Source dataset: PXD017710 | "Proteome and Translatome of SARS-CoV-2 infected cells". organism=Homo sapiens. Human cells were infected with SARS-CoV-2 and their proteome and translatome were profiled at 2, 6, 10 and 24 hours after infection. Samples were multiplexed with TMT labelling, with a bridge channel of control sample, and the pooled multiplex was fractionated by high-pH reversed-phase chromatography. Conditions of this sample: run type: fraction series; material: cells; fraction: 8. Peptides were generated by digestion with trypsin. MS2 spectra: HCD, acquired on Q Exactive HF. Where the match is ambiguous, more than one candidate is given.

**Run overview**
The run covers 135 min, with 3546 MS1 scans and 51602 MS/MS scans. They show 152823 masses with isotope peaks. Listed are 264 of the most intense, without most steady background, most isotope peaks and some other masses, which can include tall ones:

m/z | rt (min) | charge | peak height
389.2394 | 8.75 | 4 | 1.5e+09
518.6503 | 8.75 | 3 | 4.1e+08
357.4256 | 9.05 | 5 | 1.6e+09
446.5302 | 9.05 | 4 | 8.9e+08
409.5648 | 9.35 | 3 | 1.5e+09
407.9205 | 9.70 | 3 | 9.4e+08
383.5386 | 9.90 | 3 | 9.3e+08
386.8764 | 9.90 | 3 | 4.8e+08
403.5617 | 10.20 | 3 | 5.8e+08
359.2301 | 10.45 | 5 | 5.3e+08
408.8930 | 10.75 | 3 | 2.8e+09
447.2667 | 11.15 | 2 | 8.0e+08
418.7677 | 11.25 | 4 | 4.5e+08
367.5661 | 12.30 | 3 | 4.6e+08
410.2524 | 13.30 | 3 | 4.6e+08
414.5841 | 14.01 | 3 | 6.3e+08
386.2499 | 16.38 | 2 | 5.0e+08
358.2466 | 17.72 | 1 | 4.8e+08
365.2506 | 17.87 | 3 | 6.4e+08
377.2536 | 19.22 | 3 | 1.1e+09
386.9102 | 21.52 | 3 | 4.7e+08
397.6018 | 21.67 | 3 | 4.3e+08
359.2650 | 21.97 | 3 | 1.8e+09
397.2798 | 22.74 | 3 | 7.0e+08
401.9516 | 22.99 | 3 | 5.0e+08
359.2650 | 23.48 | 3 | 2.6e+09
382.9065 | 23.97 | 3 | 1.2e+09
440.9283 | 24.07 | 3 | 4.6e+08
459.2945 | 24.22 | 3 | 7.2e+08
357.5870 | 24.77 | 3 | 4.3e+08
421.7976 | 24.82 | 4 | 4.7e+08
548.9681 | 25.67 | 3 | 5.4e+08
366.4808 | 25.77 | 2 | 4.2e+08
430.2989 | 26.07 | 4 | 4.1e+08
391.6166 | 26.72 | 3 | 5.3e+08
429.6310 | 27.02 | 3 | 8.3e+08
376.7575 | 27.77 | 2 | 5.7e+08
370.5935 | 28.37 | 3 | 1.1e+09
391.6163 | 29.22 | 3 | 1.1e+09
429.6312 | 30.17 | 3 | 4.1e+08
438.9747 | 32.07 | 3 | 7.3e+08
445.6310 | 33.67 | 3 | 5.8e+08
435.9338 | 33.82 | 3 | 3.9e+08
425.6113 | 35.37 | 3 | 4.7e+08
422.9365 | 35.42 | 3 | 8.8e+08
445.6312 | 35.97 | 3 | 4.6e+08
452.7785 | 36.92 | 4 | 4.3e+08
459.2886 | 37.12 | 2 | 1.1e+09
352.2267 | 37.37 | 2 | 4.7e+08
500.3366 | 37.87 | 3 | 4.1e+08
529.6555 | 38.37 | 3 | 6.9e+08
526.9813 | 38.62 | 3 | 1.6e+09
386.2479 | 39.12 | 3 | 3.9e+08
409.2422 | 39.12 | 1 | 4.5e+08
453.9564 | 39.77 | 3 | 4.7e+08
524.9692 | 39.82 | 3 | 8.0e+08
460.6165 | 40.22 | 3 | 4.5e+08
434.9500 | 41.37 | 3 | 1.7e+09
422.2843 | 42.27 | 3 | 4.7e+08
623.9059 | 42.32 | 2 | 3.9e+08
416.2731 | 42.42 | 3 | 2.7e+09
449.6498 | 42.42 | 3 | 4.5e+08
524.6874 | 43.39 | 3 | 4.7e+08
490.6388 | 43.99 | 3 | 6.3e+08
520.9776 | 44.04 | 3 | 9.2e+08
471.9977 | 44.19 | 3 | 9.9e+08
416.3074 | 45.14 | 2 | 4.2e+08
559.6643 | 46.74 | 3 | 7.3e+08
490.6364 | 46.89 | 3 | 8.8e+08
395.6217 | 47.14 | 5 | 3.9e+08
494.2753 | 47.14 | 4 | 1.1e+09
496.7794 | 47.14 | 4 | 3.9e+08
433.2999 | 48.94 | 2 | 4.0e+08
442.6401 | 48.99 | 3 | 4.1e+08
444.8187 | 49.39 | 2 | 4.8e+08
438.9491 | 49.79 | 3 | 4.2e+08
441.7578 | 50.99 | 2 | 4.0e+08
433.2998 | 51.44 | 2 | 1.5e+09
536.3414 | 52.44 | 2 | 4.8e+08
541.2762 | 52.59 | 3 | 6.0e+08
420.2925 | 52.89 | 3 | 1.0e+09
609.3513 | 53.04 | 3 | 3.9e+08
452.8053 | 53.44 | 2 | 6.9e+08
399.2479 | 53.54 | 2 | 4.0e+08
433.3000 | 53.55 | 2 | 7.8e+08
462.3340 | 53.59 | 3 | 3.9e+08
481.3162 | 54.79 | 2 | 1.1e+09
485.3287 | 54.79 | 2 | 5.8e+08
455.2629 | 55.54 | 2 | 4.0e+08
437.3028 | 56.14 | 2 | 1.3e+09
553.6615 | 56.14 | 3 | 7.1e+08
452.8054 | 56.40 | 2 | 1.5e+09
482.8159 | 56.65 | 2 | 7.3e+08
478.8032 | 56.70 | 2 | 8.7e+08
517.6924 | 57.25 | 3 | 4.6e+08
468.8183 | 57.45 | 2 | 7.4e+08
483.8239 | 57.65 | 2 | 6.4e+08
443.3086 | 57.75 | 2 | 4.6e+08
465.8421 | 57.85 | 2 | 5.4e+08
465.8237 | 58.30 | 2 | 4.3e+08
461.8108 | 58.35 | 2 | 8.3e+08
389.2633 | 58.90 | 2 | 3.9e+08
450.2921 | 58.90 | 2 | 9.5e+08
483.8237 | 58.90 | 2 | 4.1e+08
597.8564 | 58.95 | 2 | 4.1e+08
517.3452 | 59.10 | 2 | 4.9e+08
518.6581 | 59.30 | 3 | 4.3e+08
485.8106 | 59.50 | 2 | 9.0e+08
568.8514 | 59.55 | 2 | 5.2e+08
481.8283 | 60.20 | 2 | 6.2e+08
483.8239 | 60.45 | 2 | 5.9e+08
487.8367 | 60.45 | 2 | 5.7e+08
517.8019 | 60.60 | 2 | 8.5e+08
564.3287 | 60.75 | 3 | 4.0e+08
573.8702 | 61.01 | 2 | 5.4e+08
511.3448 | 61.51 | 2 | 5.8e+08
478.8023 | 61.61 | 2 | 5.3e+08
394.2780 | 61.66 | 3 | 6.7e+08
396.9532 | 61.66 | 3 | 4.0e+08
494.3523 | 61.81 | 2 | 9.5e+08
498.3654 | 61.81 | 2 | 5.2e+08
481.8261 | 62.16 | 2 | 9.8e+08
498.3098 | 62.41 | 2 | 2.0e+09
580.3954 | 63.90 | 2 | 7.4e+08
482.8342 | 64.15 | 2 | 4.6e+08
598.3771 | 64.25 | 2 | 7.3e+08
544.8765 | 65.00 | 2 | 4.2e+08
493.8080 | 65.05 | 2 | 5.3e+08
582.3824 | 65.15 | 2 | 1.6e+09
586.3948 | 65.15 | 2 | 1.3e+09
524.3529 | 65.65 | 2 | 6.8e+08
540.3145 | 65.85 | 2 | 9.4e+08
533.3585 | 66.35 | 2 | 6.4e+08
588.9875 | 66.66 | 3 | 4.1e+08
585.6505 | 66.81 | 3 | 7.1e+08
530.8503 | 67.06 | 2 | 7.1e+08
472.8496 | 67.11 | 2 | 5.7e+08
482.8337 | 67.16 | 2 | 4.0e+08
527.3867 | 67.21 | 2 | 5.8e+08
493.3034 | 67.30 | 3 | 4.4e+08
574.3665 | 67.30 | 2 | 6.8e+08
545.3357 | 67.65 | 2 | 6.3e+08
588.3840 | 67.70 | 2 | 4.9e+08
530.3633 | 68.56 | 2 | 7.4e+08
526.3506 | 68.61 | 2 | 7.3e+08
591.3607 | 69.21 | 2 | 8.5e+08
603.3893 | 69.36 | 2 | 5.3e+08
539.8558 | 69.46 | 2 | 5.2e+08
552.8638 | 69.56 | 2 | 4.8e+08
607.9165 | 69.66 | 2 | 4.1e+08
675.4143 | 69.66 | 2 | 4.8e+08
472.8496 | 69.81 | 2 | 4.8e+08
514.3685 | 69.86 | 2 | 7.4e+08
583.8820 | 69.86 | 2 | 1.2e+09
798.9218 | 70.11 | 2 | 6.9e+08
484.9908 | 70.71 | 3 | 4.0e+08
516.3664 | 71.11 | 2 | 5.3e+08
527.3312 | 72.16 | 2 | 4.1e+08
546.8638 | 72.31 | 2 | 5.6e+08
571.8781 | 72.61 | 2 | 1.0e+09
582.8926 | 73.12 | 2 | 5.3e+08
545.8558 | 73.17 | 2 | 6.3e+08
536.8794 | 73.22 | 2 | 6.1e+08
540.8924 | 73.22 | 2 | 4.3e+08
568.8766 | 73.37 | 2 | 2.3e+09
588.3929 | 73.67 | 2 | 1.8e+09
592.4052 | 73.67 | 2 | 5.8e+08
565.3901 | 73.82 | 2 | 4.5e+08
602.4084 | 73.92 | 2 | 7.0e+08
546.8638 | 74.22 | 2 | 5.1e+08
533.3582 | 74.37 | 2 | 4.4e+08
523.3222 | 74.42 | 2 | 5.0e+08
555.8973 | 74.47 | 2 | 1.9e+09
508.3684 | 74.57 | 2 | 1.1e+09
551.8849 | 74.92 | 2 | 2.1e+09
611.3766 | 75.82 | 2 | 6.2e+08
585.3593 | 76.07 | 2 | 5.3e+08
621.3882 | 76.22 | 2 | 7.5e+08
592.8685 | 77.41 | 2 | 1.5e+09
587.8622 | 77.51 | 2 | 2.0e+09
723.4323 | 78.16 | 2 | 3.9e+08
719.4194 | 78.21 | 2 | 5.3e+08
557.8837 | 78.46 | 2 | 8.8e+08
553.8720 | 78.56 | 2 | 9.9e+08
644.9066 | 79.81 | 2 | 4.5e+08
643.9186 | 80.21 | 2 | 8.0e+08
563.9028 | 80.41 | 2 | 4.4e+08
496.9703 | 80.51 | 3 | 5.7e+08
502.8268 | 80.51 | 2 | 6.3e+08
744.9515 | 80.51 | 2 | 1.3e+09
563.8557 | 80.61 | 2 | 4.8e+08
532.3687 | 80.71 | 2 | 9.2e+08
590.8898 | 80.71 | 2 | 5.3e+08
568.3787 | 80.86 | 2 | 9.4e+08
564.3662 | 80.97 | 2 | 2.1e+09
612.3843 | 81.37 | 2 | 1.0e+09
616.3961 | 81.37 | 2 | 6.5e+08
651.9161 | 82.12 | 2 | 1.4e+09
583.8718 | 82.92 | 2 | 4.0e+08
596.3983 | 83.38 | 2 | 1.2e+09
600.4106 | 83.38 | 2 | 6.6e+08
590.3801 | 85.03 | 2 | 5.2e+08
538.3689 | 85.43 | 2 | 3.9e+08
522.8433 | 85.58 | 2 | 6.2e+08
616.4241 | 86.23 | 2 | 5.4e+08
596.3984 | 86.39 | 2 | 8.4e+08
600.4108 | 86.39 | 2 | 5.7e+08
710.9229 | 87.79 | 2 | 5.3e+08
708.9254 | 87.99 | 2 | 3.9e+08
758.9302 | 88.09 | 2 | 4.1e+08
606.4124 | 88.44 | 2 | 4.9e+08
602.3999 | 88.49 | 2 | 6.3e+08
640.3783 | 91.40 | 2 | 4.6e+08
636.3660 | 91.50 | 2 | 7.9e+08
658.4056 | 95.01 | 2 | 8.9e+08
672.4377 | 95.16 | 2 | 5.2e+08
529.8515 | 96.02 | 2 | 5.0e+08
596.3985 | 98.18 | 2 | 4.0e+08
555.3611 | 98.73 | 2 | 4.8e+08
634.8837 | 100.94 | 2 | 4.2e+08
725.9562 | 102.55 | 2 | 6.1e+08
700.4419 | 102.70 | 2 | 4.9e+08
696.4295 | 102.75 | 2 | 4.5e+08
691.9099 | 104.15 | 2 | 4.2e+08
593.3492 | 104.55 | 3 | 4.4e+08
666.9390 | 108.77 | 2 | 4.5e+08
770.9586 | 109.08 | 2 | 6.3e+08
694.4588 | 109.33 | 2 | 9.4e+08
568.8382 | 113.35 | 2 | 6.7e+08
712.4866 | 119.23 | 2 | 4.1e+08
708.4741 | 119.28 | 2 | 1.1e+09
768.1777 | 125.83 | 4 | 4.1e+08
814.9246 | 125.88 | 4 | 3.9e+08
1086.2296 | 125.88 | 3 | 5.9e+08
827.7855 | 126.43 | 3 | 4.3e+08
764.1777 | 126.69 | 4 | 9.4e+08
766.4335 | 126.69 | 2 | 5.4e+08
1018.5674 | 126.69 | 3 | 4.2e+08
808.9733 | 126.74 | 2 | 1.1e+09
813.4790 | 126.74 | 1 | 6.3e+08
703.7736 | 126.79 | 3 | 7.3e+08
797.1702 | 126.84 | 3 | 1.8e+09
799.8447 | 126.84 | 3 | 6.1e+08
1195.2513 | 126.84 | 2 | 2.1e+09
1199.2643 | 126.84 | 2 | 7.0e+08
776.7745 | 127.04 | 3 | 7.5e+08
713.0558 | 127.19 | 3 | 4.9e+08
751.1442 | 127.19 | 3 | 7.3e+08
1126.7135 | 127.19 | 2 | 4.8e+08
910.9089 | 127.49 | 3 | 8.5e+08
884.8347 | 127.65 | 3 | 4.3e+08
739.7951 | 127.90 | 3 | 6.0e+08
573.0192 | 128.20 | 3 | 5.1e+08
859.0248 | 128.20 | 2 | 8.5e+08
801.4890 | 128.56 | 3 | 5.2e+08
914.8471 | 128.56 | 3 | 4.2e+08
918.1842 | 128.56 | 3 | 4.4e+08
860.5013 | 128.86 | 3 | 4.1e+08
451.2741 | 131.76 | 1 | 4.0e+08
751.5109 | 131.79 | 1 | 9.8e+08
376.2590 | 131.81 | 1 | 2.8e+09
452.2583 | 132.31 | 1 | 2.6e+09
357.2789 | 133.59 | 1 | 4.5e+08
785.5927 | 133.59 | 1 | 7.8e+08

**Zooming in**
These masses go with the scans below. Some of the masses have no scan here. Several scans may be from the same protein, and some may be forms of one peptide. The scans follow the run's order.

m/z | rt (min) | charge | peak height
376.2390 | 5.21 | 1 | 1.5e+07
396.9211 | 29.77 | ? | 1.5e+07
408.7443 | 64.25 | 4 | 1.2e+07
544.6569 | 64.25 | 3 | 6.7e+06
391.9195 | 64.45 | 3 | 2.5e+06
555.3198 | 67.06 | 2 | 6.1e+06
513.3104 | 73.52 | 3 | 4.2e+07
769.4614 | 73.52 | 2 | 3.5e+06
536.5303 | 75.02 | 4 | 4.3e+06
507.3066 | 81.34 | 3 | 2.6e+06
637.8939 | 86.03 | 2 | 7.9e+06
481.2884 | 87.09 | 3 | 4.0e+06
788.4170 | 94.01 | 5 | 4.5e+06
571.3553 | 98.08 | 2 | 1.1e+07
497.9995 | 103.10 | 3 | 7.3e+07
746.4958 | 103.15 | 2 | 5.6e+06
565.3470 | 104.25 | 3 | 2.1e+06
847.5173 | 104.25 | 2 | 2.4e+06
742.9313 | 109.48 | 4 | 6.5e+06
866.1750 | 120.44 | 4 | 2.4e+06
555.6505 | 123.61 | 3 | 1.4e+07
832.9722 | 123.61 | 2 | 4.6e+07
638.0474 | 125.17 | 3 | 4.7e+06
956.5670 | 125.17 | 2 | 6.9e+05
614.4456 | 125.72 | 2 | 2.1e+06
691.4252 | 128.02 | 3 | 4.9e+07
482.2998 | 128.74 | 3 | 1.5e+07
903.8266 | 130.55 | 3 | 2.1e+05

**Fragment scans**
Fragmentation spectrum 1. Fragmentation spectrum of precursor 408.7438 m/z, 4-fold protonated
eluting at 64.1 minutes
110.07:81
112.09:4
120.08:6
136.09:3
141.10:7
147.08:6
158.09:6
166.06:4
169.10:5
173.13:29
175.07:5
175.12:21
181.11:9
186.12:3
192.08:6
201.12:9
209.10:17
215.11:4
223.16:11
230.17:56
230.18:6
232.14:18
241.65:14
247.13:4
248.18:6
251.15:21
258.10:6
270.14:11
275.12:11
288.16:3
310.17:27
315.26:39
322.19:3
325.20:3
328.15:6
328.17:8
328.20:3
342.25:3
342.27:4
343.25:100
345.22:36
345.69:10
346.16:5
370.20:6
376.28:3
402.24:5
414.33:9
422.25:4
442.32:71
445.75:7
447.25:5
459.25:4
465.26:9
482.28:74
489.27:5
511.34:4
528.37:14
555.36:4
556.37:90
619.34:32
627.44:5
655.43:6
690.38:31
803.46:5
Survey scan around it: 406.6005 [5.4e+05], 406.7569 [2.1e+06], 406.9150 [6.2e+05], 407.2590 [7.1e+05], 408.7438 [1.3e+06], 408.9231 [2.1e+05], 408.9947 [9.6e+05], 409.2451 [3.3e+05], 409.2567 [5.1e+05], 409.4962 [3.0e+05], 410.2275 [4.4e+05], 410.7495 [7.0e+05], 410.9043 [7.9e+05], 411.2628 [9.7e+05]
Assignment: (tmt)-IVNVSSLAHHLGR
How sure: 99%
Explained peaks:
175.12,y1
232.14,y2
345.22,y3
482.28,y4
241.65,y4++
619.34,y5
310.17,y5++
690.38,y6
345.69,y6++
803.46,y7
402.24,y7++
445.75,y8++
489.27,y9++
343.25,b1
442.32,b2
556.37,b3
655.43,b4
158.09,y1-NH3
215.11,y2-NH3
328.20,y3-NH3
465.26,y4-NH3
315.26,a1
414.33,a2
528.37,a3
627.44,a4
147.08,internal SS-CO
173.13,internal SL-CO
175.07,internal SS
181.11,internal AH-CO
201.12,internal SL
209.10,internal AH
223.16,internal HL-CO
247.13,internal HH-CO
251.15,internal HL
270.14,internal SSL-H2O
275.12,internal HH
288.16,internal SSL
322.19,internal LAH
346.16,internal AHH
459.25,internal LAHH
110.07,H immonium
112.09,R-NH3 immonium
230.17,cleaved tag

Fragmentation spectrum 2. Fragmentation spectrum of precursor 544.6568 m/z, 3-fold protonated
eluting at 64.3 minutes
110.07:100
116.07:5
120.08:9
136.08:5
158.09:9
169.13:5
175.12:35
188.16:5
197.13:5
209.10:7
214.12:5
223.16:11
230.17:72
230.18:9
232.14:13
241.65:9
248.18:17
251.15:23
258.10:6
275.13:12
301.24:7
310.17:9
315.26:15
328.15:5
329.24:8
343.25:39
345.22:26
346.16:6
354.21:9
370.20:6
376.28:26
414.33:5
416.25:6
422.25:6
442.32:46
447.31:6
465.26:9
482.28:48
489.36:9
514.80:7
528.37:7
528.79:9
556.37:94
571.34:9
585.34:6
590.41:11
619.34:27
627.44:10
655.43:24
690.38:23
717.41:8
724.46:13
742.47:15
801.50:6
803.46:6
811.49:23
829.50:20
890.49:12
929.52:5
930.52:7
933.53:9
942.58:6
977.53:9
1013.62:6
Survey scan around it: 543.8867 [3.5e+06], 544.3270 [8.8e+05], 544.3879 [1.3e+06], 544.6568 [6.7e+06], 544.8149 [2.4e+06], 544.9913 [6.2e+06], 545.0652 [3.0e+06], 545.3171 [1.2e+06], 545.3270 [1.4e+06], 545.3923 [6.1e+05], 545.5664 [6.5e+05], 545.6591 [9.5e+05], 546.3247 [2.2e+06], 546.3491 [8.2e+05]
Same neutral mass as scan 1, at another charge and at about the same time. Recurring here: that scan's y2, y3, y4, y4++, y5, y5++, y6 and y7.
Assignment: (tmt)-IVNVSSLAHHLGR
How sure: 99%
Explained peaks:
175.12,y1
232.14,y2
345.22,y3
482.28,y4
241.65,y4++
619.34,y5
310.17,y5++
690.38,y6
803.46,y7
890.49,y8
977.53,y9
343.25,b1
442.32,b2
556.37,b3
655.43,b4
742.47,b5
829.50,b6
942.58,b7
1013.62,b8
158.09,y1-NH3
465.26,y4-NH3
724.46,b5-H2O
811.49,b6-H2O
315.26,a1
414.33,a2
528.37,a3
627.44,a4
801.50,a6
209.10,internal AH
214.12,internal VN
223.16,internal HL-CO
251.15,internal HL
275.13,internal HH
346.16,internal AHH
110.07,H immonium
230.17,cleaved tag

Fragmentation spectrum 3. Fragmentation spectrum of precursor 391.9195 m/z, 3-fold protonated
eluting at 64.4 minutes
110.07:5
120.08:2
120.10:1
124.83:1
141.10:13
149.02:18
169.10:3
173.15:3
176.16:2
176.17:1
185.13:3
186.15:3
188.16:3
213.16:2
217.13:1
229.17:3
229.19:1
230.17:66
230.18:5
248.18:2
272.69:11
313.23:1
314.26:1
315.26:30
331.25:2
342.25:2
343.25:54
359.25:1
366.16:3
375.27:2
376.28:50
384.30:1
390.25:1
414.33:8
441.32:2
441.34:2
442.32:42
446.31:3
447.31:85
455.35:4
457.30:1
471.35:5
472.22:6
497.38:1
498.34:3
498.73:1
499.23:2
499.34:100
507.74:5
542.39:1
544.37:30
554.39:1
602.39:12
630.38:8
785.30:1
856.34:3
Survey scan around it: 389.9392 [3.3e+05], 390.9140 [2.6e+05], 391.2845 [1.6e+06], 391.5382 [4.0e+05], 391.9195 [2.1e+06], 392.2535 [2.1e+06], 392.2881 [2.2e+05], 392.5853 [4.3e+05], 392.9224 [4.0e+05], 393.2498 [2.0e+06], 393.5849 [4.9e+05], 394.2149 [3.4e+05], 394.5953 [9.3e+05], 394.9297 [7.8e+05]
Assignment: (tmt)-LVGMPAK(tmt)
How sure: 99%
Explained peaks:
376.28,y1
447.31,y2
544.37,y3
272.69,y3++
343.25,b1
442.32,b2
499.34,b3
630.38,b4
359.25,y1-NH3
315.26,a1
414.33,a2
471.35,a3
602.39,a4
141.10,internal PA-CO
169.10,internal PA
230.17,cleaved tag

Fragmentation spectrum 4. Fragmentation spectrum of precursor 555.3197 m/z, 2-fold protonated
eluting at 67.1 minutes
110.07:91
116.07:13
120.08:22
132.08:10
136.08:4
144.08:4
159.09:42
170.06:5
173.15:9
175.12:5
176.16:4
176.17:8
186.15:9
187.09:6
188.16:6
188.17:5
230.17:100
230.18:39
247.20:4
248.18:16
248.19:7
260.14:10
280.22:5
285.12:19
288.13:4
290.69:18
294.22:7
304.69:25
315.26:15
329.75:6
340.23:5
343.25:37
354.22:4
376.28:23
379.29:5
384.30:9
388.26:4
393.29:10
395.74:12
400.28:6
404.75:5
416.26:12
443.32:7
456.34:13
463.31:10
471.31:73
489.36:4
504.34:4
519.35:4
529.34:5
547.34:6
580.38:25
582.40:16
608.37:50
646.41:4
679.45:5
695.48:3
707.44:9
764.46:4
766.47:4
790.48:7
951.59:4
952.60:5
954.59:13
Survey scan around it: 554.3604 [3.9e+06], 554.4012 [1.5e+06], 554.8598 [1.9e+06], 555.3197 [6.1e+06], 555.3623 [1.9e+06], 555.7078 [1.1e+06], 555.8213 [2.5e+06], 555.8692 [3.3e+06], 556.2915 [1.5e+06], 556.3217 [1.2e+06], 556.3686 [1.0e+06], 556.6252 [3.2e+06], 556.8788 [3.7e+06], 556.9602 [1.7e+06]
Assignment: (tmt)-IQHVTWP
How sure: 95%
Explained peaks:
116.07,y1
343.25,b1
471.31,b2
608.37,b3
707.44,b4
354.22,b4++
404.75,b5++
790.48,b5-H2O
395.74,b5-H2O++
315.26,a1
443.32,a2
580.38,a3
679.45,a4
260.14,internal TW-CO
288.13,internal TW
110.07,H immonium
159.09,W immonium
230.17,cleaved tag

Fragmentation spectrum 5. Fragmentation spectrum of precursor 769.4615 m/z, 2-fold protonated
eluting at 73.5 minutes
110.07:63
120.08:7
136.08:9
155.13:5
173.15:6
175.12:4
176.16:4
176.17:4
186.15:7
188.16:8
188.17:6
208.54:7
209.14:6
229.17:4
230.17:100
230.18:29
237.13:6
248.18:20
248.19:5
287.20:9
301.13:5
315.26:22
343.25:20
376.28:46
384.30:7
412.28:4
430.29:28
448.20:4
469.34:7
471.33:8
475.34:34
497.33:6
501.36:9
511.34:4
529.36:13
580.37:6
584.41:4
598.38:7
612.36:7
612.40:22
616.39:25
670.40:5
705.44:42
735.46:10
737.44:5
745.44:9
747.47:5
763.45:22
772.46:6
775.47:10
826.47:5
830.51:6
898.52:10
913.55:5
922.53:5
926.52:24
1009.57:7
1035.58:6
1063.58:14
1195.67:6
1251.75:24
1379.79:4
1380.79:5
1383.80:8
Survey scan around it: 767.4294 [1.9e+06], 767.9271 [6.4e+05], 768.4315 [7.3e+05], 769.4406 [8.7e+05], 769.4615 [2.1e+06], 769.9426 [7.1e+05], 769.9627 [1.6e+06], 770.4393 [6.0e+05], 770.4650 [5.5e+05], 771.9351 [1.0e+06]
Assignment: (tmt)-ISVSFYHVK(tmt)
How sure: 99%
Explained peaks:
376.28,y1
475.34,y2
612.40,y3
775.47,y4
922.53,y5
1009.57,y6
1195.67,y8
343.25,b1
430.29,b2
529.36,b3
616.39,b4
763.45,b5
926.52,b6
1063.58,b7
412.28,b2-H2O
511.34,b3-H2O
598.38,b4-H2O
745.44,b5-H2O
315.26,a1
501.36,a3
735.46,a5
898.52,a6
1035.58,a7
209.14,internal HV-CO
237.13,internal HV
301.13,internal YH
448.20,internal FYH
110.07,H immonium
120.08,F immonium
136.08,Y immonium
230.17,cleaved tag

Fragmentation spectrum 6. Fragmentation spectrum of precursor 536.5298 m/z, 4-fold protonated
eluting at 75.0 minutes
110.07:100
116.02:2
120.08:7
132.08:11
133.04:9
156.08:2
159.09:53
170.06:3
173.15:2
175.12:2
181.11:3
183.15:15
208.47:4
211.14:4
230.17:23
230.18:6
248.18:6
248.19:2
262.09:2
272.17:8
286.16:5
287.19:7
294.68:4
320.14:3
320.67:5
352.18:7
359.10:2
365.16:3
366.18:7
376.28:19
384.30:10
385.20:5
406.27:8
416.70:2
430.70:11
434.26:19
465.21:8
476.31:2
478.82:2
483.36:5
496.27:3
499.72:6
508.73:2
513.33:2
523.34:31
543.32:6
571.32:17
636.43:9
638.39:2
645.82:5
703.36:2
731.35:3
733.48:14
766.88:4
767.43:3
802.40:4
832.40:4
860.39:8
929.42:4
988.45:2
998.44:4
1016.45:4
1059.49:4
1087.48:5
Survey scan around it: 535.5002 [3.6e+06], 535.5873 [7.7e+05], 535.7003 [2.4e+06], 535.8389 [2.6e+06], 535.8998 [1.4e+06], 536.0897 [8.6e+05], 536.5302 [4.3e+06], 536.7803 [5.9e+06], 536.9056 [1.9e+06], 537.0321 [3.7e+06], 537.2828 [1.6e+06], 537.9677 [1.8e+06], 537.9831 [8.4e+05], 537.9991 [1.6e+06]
Assignment: (tmt)-GFHC(cam)ES(-h2o)SAHWPIFK(tmt)
How sure: 80%
Other possibilities: (tmt)-GFHC(cam)ESS(-h2o)AHWPIFK(tmt) 5%
The peaks do not settle the modification site.
Explained peaks (best match):
376.28,y1
523.34,y2
636.43,y3
733.48,y4
287.19,b1
434.26,b2
571.32,b3
286.16,b3++
731.35,b4
366.18,b4++
860.39,b5
430.70,b5++
929.42,b6
465.21,b6++
1016.45,b7
508.73,b7++
1087.48,b8
998.44,b7-H2O
499.72,b7-H2O++
406.27,a2
543.32,a3
703.36,a4
832.40,a5
988.45,a7
1059.49,a8
183.15,internal PI-CO
211.14,internal PI
359.10,internal C(cam)ES(-h2o)
365.16,internal S(-h2o)SAH
110.07,H immonium
120.08,F immonium
133.04,C(cam) immonium
159.09,W immonium
230.17,cleaved tag

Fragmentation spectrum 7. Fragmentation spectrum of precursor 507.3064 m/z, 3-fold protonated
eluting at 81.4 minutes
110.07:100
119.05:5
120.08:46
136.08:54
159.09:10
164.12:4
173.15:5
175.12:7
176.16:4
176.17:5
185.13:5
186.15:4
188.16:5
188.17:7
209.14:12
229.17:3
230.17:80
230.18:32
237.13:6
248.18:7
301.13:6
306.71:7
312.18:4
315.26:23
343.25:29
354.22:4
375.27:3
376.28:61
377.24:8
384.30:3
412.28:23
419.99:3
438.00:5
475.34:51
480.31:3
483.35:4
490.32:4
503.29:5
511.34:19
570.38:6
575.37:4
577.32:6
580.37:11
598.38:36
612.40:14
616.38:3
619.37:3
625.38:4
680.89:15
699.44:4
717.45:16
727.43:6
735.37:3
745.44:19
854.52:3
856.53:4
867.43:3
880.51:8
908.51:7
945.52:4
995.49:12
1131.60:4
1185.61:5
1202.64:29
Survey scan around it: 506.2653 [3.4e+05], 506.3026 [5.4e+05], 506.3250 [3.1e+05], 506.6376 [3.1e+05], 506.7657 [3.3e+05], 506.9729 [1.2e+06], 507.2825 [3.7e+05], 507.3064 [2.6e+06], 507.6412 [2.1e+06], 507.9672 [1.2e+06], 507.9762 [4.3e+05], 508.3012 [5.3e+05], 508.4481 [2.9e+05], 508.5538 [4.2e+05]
Compared with scan 5, this peptide measures about 18.01 Da lighter. Recurring here: scan 5's b1, y1, y2 and y3. Moved by the same mass: that scan's b2 to 412.28, b3 to 511.34, b4 to 598.38, b5 to 745.44, b6 to 908.51.
Assignment: (tmt)-IS(-h2o)VSFYHVK(tmt)
How sure: 90%
Explained peaks:
376.28,y1
475.34,y2
612.40,y3
306.71,y3++
343.25,b1
412.28,b2
511.34,b3
598.38,b4
745.44,b5
908.51,b6
580.37,b4-H2O
727.43,b5-H2O
315.26,a1
483.35,a3
570.38,a4
717.45,a5
880.51,a6
209.14,internal HV-CO
237.13,internal HV
301.13,internal YH
110.07,H immonium
120.08,F immonium
136.08,Y immonium
230.17,cleaved tag

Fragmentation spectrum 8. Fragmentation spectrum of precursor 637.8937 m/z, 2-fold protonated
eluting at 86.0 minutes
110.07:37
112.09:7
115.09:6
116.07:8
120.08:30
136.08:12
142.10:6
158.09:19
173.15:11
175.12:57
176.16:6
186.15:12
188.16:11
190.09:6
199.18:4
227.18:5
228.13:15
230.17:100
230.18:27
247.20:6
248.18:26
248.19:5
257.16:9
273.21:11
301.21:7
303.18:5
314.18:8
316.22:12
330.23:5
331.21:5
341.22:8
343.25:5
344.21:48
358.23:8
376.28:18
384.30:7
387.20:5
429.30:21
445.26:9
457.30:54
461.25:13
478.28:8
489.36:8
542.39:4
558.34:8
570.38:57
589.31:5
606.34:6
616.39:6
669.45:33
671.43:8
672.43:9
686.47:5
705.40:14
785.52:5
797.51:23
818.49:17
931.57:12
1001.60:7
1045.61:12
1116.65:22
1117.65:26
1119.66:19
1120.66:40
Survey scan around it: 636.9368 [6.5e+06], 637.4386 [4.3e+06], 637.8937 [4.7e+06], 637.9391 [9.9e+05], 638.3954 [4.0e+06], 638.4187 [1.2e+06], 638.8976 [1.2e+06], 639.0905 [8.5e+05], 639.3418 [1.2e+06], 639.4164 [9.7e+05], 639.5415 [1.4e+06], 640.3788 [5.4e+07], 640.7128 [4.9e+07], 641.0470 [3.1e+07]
Assignment: (tmt)-NIIVQFGVR
How sure: 99%
Explained peaks:
175.12,y1
331.21,y3
478.28,y4
606.34,y5
705.40,y6
818.49,y7
931.57,y8
344.21,b1
457.30,b2
570.38,b3
669.45,b4
797.51,b5
1001.60,b7
158.09,y1-NH3
257.16,y2-NH3
314.18,y3-NH3
461.25,y4-NH3
589.31,y5-NH3
316.22,a1
429.30,a2
542.39,a3
199.18,internal II-CO
227.18,internal II
228.13,internal VQ
341.22,internal IVQ
112.09,R-NH3 immonium
120.08,F immonium
230.17,cleaved tag

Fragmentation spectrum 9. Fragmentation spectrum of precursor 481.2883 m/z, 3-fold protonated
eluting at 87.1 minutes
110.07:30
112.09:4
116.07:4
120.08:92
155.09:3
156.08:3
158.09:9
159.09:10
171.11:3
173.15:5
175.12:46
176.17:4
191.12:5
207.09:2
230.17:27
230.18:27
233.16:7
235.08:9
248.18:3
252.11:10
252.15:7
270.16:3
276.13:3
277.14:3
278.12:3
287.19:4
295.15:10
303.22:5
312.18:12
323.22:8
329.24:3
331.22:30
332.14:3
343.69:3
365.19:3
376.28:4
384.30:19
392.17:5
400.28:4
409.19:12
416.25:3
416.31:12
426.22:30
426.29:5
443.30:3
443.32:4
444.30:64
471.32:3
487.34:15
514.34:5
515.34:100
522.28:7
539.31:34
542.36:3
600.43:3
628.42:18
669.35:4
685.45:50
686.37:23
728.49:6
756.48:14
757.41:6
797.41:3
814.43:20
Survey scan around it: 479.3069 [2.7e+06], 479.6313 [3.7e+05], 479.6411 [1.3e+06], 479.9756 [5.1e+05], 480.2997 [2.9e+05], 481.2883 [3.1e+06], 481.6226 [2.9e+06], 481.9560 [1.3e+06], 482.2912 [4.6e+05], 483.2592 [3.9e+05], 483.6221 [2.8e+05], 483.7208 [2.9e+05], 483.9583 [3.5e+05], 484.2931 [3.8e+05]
Assignment: (tmt)-TLALGAFLNHR
How sure: 99%
Explained peaks:
175.12,y1
312.18,y2
426.22,y3
539.31,y4
270.16,y4++
686.37,y5
343.69,y5++
757.41,y6
814.43,y7
331.22,b1
444.30,b2
515.34,b3
628.42,b4
685.45,b5
756.48,b6
158.09,y1-NH3
295.15,y2-NH3
409.19,y3-NH3
522.28,y4-NH3
669.35,y5-NH3
797.41,y7-NH3
426.29,b2-H2O
303.22,a1
416.31,a2
487.34,a3
600.43,a4
728.49,a6
171.11,internal LG
252.11,internal NH
276.13,internal GAF
365.19,internal LNH
110.07,H immonium
112.09,R-NH3 immonium
120.08,F immonium
230.17,cleaved tag

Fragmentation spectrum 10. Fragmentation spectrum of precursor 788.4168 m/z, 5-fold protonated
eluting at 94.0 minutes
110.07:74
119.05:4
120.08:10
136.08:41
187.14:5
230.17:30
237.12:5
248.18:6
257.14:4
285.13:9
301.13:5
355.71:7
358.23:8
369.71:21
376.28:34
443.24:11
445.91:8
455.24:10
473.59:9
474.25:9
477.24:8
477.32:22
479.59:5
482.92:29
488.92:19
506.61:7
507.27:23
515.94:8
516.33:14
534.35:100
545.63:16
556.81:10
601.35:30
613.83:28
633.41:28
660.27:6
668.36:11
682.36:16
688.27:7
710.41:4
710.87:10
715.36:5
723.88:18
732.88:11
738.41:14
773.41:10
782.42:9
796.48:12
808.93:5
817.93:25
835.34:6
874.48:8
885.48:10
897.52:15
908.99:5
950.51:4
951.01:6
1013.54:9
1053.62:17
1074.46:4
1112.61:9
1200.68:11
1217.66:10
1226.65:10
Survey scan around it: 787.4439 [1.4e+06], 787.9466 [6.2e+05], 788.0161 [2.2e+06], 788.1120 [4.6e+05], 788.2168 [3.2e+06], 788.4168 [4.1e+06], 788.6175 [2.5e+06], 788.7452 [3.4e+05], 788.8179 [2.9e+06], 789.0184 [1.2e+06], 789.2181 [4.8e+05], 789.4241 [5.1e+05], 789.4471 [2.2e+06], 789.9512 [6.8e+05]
Assignment: (tmt)-GLSNHFQVNHTVALSTIGESNYHFGVTYVGTK(tmt) selected as M+2
How sure: 98%
Explained peaks:
376.28,y1
477.32,y2
534.35,y3
633.41,y4
796.48,y5
897.52,y6
1053.62,y8
1200.68,y9
601.35,b4
738.41,b5
369.71,b5++
885.48,b6
443.24,b6++
1013.54,b7
507.27,b7++
1112.61,b8
556.81,b8++
1226.65,b9
613.83,b9++
682.36,b10++
455.24,b10+++
732.88,b11++
488.92,b11+++
782.42,b12++
817.93,b13++
545.63,b13+++
874.48,b14++
516.33,y3-H2O
723.88,b11-H2O++
773.41,b12-H2O++
808.93,b13-H2O++
908.99,b15-H2O++
710.41,a5
257.14,internal HF-CO
285.13,internal HF
301.13,internal YH
110.07,H immonium
120.08,F immonium
136.08,Y immonium
230.17,cleaved tag

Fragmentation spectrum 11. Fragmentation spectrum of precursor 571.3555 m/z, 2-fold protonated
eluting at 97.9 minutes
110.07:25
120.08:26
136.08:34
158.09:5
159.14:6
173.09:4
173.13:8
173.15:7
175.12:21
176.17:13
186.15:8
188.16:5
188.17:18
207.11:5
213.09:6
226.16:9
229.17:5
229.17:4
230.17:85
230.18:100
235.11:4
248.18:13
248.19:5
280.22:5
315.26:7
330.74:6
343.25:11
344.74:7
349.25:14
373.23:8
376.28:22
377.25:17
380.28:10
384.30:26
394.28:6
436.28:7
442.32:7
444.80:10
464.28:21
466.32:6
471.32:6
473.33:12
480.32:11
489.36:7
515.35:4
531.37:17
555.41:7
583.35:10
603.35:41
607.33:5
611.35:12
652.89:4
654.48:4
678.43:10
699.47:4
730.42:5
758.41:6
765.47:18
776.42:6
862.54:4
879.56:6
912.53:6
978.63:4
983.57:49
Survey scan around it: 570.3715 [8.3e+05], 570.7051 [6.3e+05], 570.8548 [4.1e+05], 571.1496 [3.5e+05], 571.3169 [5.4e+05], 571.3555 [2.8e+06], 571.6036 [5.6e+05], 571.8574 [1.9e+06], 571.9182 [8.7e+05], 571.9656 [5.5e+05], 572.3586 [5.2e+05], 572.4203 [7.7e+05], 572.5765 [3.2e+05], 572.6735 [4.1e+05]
Assignment: no confident match

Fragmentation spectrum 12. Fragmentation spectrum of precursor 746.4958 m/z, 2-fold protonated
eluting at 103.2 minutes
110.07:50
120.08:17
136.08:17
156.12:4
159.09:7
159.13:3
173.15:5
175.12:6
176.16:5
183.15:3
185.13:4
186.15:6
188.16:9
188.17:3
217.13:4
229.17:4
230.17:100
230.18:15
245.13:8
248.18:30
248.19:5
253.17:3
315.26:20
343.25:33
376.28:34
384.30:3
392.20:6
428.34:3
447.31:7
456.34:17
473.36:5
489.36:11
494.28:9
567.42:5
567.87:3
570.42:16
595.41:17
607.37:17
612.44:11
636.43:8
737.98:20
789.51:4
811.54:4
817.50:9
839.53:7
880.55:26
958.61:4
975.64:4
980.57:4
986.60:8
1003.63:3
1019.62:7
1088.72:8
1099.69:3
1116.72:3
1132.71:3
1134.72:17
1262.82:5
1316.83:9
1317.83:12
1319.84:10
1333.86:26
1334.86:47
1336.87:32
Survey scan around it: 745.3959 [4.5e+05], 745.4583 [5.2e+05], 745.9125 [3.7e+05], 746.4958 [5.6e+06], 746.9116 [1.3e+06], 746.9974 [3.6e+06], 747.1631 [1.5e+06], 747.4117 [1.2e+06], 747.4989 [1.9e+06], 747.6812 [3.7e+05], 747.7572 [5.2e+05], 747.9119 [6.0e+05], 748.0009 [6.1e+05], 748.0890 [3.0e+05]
Assignment: (tmt)-IIRPFFLK(tmt)
How sure: 99%
Explained peaks:
376.28,y1
489.36,y2
636.43,y3
880.55,y5
343.25,b1
456.34,b2
612.44,b3
1003.63,b6
1116.72,b7
1019.62,y6-NH3
1132.71,y7-NH3
595.41,b3-NH3
839.53,b5-NH3
986.60,b6-NH3
1099.69,b7-NH3
315.26,a1
428.34,a2
975.64,a6
1088.72,a7
737.98,parent-NH3++
392.20,internal PFF
120.08,F immonium
230.17,cleaved tag

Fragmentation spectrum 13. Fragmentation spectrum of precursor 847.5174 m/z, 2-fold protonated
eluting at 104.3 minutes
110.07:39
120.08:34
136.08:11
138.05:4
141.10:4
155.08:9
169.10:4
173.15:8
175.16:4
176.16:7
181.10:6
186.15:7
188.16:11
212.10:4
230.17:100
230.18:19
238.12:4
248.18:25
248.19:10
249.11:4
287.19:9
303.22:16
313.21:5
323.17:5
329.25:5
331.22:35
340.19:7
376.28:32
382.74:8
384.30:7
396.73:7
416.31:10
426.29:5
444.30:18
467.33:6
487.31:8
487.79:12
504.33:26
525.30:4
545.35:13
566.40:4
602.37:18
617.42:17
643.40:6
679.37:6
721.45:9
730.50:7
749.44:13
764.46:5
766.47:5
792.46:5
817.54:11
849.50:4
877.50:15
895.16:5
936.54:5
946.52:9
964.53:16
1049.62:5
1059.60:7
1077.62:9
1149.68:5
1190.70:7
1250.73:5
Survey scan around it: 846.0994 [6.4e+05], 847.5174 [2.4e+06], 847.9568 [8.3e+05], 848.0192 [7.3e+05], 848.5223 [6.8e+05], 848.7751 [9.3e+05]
Assignment: (tmt)-TITGFQSLIQK(tmt)
How sure: 99%
Explained peaks:
376.28,y1
504.33,y2
617.42,y3
730.50,y4
817.54,y5
1149.68,y8
1250.73,y9
331.22,b1
444.30,b2
545.35,b3
602.37,b4
749.44,b5
877.50,b6
964.53,b7
1077.62,b8
1190.70,b9
487.31,y2-NH3
426.29,b2-H2O
946.52,b7-H2O
1059.60,b8-H2O
303.22,a1
416.31,a2
721.45,a5
849.50,a6
936.54,a7
1049.62,a8
120.08,F immonium
230.17,cleaved tag

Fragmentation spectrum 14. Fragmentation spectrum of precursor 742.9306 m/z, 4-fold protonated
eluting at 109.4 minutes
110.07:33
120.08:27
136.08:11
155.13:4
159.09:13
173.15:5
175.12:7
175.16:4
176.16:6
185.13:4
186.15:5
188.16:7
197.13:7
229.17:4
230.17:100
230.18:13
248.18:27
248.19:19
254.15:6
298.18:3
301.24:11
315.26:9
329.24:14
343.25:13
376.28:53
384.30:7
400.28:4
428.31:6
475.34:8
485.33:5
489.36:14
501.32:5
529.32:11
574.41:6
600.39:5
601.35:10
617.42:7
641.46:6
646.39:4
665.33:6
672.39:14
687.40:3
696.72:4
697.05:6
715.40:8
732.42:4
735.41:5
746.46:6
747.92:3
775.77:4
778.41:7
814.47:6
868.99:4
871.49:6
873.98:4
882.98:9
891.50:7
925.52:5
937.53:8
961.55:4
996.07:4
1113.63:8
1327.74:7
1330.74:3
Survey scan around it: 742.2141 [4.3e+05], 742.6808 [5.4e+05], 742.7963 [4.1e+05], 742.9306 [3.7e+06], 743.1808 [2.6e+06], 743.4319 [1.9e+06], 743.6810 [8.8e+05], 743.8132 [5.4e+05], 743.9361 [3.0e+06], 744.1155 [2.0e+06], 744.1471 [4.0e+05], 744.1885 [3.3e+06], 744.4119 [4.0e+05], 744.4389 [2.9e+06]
Assignment: (tmt)-FC(cam)QLLWRPRPPTLLSQEQIK(tmt)
How sure: 90%
Explained peaks:
376.28,y1
489.36,y2
617.42,y3
746.46,y4
961.55,y6
665.33,b3
778.41,b4
891.50,b5
600.39,y3-NH3
735.41,b9-NH3++
882.98,b12-NH3++
996.07,b14-NH3++
120.08,F immonium
159.09,W immonium
230.17,cleaved tag

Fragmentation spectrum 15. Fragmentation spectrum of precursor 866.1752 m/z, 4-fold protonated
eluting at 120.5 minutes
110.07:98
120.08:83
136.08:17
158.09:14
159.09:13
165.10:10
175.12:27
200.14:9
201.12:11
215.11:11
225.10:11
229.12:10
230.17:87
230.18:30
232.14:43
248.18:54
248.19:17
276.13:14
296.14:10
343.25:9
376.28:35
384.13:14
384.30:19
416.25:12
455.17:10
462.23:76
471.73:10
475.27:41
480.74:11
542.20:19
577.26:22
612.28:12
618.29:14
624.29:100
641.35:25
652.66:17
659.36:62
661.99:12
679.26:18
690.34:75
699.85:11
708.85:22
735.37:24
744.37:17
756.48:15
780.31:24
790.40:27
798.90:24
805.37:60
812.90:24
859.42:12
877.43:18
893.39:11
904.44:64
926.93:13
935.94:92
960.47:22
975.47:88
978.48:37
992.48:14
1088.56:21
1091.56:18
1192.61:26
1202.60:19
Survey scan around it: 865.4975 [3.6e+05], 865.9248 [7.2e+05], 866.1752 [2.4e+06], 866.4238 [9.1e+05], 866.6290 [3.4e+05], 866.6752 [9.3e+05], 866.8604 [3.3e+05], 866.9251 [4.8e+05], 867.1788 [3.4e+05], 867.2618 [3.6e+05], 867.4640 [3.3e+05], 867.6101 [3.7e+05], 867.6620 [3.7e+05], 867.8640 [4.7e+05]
Assignment: (tmt)-GSTPSMSTITHSAHMDIFQNLAVDLDTEGR selected as M+1
How sure: 99%
Explained peaks:
175.12,y1
232.14,y2
462.23,y4
577.26,y5
690.34,y6
805.37,y7
904.44,y8
975.47,y9
1088.56,y10
1202.60,y11
475.27,b3
659.36,b5
790.40,b6
877.43,b7
978.48,b8
1091.56,b9
1192.61,b10
708.85,b12++
744.37,b13++
812.90,b14++
935.94,b16++
624.29,b16+++
992.48,b17++
661.99,b17+++
158.09,y1-NH3
215.11,y2-NH3
641.35,b5-H2O
859.42,b7-H2O
960.47,b8-H2O
699.85,b12-H2O++
735.37,b13-H2O++
926.93,b16-H2O++
201.12,internal DI-CO
225.10,internal HS
229.12,internal DI
276.13,internal FQ
296.14,internal HSA
384.13,internal HMD
455.17,internal AHMD
110.07,H immonium
120.08,F immonium
230.17,cleaved tag

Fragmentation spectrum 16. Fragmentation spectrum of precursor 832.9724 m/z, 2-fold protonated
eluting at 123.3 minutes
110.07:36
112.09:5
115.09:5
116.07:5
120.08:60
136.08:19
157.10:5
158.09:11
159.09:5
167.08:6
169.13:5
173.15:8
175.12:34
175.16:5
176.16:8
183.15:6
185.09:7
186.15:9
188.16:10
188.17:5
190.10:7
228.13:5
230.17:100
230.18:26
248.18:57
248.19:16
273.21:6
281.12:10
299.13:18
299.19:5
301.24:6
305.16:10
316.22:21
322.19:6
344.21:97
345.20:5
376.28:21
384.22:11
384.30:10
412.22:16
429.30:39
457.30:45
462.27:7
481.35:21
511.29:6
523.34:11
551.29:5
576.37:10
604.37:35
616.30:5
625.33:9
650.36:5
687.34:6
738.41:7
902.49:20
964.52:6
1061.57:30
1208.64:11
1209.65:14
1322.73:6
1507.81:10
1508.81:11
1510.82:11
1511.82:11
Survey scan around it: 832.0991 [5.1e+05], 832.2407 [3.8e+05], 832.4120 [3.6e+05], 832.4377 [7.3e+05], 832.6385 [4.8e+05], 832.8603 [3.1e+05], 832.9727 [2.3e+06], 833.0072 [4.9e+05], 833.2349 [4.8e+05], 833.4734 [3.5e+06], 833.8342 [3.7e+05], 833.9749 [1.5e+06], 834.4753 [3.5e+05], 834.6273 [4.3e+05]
Assignment: (tmt)-NIFPSNLVSAAFR
How sure: 99%
Explained peaks:
175.12,y1
322.19,y2
551.29,y5
650.36,y6
964.52,y9
1061.57,y10
1208.64,y11
344.21,b1
457.30,b2
604.37,b3
902.49,b6
158.09,y1-NH3
305.16,y2-NH3
316.22,a1
429.30,a2
576.37,a3
157.10,internal PS-CO
167.08,internal PS-H2O
185.09,internal PS
228.13,internal NL
281.12,internal PSN-H2O
299.13,internal PSN
412.22,internal PSNL
511.29,internal PSNLV
112.09,R-NH3 immonium
120.08,F immonium
230.17,cleaved tag
1209.65,y11 isotope

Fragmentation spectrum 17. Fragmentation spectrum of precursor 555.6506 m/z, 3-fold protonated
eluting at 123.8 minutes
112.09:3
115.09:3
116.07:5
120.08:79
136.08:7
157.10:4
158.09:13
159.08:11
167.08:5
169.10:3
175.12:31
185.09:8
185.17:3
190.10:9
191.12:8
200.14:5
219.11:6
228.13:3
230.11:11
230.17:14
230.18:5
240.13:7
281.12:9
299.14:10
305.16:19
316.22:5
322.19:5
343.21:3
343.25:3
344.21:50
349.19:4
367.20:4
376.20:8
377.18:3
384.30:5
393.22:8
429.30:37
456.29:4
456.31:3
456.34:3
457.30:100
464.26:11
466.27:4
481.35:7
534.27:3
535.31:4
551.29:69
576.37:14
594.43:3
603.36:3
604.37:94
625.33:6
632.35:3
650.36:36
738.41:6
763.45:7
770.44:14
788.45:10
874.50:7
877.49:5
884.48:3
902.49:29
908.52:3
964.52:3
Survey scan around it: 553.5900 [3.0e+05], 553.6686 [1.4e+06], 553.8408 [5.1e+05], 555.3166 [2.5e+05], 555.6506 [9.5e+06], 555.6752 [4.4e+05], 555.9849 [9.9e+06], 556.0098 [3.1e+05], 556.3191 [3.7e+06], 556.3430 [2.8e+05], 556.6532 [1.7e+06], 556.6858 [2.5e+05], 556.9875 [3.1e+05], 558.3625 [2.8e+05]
Same neutral mass as scan 16, in a different charge state and at about the same time. The peaks in common include scan 16's b2, b3, b6, y1, y2, y5, y6 and y9.
Assignment: (tmt)-NIFPSNLVSAAFR
How sure: 99%
Explained peaks:
175.12,y1
322.19,y2
393.22,y3
464.26,y4
551.29,y5
650.36,y6
763.45,y7
877.49,y8
964.52,y9
344.21,b1
457.30,b2
604.37,b3
788.45,b5
902.49,b6
158.09,y1-NH3
305.16,y2-NH3
376.20,y3-NH3
534.27,y5-NH3
632.35,y6-H2O
770.44,b5-H2O
884.48,b6-H2O
316.22,a1
429.30,a2
576.37,a3
874.50,a6
157.10,internal PS-CO
159.08,internal SA
167.08,internal PS-H2O
185.09,internal PS
191.12,internal AF-CO
200.14,internal NL-CO
219.11,internal AF
228.13,internal NL
230.11,internal SAA
281.12,internal PSN-H2O
299.14,internal PSN
377.18,internal SAAF
112.09,R-NH3 immonium
120.08,F immonium
230.17,cleaved tag

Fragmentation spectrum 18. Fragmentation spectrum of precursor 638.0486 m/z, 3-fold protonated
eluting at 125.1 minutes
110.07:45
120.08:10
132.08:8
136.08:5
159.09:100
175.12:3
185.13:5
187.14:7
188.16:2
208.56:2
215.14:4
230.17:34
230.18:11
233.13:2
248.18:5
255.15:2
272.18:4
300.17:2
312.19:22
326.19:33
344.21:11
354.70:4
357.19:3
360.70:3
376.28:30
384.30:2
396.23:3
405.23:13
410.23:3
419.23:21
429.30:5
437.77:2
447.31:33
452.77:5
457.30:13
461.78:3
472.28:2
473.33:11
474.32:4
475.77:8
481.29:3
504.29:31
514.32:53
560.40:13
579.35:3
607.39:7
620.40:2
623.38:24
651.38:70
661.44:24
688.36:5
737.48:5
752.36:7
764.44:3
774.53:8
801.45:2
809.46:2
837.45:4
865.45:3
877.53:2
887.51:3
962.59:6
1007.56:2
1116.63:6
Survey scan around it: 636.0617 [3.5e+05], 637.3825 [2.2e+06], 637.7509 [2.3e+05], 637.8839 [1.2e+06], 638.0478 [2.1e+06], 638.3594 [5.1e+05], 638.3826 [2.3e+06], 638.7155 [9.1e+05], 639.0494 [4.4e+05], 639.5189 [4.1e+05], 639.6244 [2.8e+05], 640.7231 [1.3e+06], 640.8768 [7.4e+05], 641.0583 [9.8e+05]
Assignment: (tmt)-NLGHWLGMITLAK(tmt)
How sure: 99%
Explained peaks:
376.28,y1
447.31,y2
560.40,y3
661.44,y4
774.53,y5
962.59,y7
344.21,b1
457.30,b2
514.32,b3
651.38,b4
326.19,b4++
837.45,b5
419.23,b5++
475.77,b6++
1007.56,b7
504.29,b7++
410.23,b5-H2O++
429.30,a2
623.38,a4
809.46,a5
185.13,internal LA
187.14,internal IT-CO
215.14,internal IT
272.18,internal WL-CO
300.17,internal WL
357.19,internal WLG
110.07,H immonium
159.09,W immonium
230.17,cleaved tag

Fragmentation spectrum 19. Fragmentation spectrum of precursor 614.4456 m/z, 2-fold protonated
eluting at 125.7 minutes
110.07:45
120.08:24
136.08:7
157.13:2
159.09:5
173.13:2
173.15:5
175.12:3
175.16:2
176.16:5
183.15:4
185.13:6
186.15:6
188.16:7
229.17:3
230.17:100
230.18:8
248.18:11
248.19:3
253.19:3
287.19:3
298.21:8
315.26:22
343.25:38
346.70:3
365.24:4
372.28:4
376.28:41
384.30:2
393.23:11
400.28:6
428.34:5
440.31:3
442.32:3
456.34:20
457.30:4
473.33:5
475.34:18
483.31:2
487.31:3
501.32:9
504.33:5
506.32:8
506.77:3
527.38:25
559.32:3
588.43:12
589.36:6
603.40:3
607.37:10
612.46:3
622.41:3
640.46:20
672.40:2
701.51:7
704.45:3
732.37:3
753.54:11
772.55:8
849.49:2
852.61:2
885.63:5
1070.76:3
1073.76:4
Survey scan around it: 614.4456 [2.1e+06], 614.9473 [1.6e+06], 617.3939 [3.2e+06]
Assignment: (tmt)-LIALLVK(tmt)
How sure: 99%
Explained peaks:
376.28,y1
475.34,y2
588.43,y3
701.51,y4
772.55,y5
885.63,y6
343.25,b1
456.34,b2
527.38,b3
640.46,b4
753.54,b5
852.61,b6
315.26,a1
428.34,a2
612.46,a4
298.21,internal IAL
230.17,cleaved tag

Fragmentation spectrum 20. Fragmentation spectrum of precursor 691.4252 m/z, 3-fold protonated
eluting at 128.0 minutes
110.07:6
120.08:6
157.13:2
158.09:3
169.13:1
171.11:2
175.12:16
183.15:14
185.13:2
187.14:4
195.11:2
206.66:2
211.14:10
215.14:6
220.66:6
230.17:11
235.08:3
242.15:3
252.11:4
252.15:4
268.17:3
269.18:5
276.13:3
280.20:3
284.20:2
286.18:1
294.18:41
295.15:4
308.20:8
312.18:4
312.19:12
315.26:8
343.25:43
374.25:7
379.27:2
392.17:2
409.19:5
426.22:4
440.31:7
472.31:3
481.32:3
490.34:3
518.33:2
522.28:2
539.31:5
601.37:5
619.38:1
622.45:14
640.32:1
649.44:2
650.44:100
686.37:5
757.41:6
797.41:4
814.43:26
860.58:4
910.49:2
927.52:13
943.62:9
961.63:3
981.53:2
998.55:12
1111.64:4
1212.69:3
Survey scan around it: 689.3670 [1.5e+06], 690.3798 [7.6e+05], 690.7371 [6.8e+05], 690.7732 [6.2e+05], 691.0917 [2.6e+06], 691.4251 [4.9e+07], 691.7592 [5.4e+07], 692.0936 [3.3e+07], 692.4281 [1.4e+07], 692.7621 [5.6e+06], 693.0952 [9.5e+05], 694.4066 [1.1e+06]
Relative to scan 9, the neutral mass is about 630.41 Da heavier. Recurring here: that scan's y1, y2, y3, y4, y5, y6 and y7. Moved by the same mass: that scan's b1 to 961.63 (b7 here).
Assignment: (tmt)-LPPLPLTLALGAFLNHR
How sure: 99%
Explained peaks:
175.12,y1
312.18,y2
426.22,y3
539.31,y4
686.37,y5
757.41,y6
814.43,y7
927.52,y8
998.55,y9
1111.64,y10
1212.69,y11
343.25,b1
440.31,b2
650.44,b4
860.58,b6
961.63,b7
158.09,y1-NH3
295.15,y2-NH3
409.19,y3-NH3
522.28,y4-NH3
797.41,y7-NH3
910.49,y8-NH3
981.53,y9-NH3
943.62,b7-H2O
315.26,a1
622.45,a4
157.13,internal LA-CO
171.11,internal LG
183.15,internal PL-CO
185.13,internal LA
187.14,internal LT-CO
195.11,internal PP
211.14,internal PL
215.14,internal LT
242.15,internal ALG
252.11,internal NH
268.17,internal TLA-H2O
276.13,internal GAF
286.18,internal TLA
294.18,internal PLT-H2O
308.20,internal PPL
312.19,internal PLT
518.33,internal PPLPL
619.38,internal PPLPLT
110.07,H immonium
120.08,F immonium
230.17,cleaved tag

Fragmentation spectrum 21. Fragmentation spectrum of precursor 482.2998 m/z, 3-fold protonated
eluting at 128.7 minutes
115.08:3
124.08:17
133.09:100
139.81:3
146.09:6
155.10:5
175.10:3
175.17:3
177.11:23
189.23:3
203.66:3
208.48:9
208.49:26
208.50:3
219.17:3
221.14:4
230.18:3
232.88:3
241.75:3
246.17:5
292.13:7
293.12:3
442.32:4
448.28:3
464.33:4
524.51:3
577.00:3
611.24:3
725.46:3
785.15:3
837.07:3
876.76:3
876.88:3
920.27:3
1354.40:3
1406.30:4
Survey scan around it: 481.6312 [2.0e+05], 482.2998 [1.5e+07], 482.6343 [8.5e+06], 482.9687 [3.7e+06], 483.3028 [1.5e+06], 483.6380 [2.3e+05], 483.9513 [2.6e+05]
Assignment: unknown

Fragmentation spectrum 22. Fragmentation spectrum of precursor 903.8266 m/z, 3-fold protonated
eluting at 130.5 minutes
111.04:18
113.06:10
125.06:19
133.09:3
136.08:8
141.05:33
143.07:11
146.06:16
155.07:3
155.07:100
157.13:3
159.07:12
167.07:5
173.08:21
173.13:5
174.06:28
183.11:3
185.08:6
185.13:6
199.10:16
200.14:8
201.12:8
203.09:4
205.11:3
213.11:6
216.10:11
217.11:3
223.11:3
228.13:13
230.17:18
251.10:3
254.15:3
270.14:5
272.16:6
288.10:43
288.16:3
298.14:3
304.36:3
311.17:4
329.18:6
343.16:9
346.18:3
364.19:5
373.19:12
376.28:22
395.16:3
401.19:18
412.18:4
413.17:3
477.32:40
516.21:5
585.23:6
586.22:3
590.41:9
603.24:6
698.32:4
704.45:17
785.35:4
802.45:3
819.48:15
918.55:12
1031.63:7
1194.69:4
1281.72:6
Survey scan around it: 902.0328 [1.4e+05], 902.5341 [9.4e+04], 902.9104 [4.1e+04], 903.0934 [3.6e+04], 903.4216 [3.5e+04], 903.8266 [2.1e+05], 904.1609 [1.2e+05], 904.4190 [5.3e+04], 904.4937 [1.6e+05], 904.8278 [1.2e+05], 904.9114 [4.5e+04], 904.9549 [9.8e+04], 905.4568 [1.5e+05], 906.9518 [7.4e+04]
Assignment: (ac)-MNLDSLSLALSQISYLVDNLTK(tmt)
How sure: 99%
Explained peaks:
376.28,y1
477.32,y2
590.41,y3
704.45,y4
819.48,y5
918.55,y6
1031.63,y7
1194.69,y8
1281.72,y9
174.06,b1
288.10,b2
401.19,b3
516.21,b4
603.24,b5
802.45,y5-NH3
585.23,b5-H2O
586.22,b5-NH3
698.32,b6-H2O
785.35,b7-H2O
146.06,a1
373.19,a3
157.13,internal LA-CO
173.13,internal SL-CO
183.11,internal SL-H2O
185.13,internal LA
200.14,internal NL-CO
201.12,internal SL
216.10,internal SQ
223.11,internal SY-CO
228.13,internal NL
251.10,internal SY
254.15,internal SLA-H2O
270.14,internal SLS-H2O
272.16,internal SLA
288.16,internal SLS
311.17,internal LSQ-H2O
329.18,internal LSQ
343.16,internal NLD
346.18,internal ISY-H2O
364.19,internal ISY
136.08,Y immonium
230.17,cleaved tag

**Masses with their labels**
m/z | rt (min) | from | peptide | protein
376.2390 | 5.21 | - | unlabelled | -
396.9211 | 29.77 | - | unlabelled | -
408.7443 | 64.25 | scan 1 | (tmt)-IVNVSSLAHHLGR | RDH11
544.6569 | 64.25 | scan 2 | (tmt)-IVNVSSLAHHLGR | RDH11
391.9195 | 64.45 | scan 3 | (tmt)-LVGMPAK(tmt) | HSPA9
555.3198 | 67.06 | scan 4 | (tmt)-IQHVTWP | C2orf49
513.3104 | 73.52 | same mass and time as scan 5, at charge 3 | (tmt)-ISVSFYHVK(tmt) | EIF3B
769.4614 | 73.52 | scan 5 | (tmt)-ISVSFYHVK(tmt) | EIF3B
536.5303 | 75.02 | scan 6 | (tmt)-GFHC(cam)ES(-h2o)SAHWPIFK(tmt) (site uncertain) | EIF3B
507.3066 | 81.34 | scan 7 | (tmt)-IS(-h2o)VSFYHVK(tmt) | EIF3B
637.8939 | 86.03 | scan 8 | (tmt)-NIIVQFGVR | CNOT1
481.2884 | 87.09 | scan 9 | (tmt)-TLALGAFLNHR | TOMM40
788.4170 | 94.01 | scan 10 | (tmt)-GLSNHFQVNHTVALSTIGESNYHFGVTYVGTK(tmt) selected as M+2 | TOMM40
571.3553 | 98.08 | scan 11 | unlabelled | -
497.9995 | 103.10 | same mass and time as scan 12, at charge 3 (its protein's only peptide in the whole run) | (tmt)-IIRPFFLK(tmt) | REEP5 (rests on one peptide)
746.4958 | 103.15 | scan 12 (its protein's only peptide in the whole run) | (tmt)-IIRPFFLK(tmt) | REEP5 (rests on one peptide)
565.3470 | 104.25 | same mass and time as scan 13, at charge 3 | (tmt)-TITGFQSLIQK(tmt) | MTMR10
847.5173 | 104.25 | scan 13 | (tmt)-TITGFQSLIQK(tmt) | MTMR10
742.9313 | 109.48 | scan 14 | (tmt)-FC(cam)QLLWRPRPPTLLSQEQIK(tmt) | EIF3B
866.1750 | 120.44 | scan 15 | (tmt)-GSTPSMSTITHSAHMDIFQNLAVDLDTEGR selected as M+1 | CNOT1
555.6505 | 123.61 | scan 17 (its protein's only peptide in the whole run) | (tmt)-NIFPSNLVSAAFR | SLC1A5 (rests on one peptide)
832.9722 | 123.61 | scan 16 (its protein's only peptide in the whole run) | (tmt)-NIFPSNLVSAAFR | SLC1A5 (rests on one peptide)
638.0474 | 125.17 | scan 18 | (tmt)-NLGHWLGMITLAK(tmt) | CNOT1
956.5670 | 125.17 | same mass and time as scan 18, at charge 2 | (tmt)-NLGHWLGMITLAK(tmt) | CNOT1
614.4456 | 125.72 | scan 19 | (tmt)-LIALLVK(tmt) | CNOT1
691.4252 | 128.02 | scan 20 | (tmt)-LPPLPLTLALGAFLNHR | TOMM40
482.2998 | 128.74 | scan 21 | unlabelled | -
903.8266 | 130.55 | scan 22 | (ac)-MNLDSLSLALSQISYLVDNLTK(tmt) | CNOT1

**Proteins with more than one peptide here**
- Scans 5, 6, 7 and 14: 3 peptides of Eukaryotic translation initiation factor 3 subunit B (EIF3B, P55884). These scans cover residues 417-430, 587-595 and 699-718 of its 814 residues.
- Scans 8, 15, 18, 19 and 22: 5 peptides of CCR4-NOT transcription complex subunit 1 (CNOT1, A5YKK6). These scans cover residues 1-22, 275-283, 1194-1206, 1942-1948 and 2234-2263 of its 2376 residues.
- Scans 9, 10 and 20: 3 peptides of Mitochondrial import receptor subunit TOM40 homolog (TOMM40, O96008). These scans cover residues 108-139 and 332-348 of its 361 residues.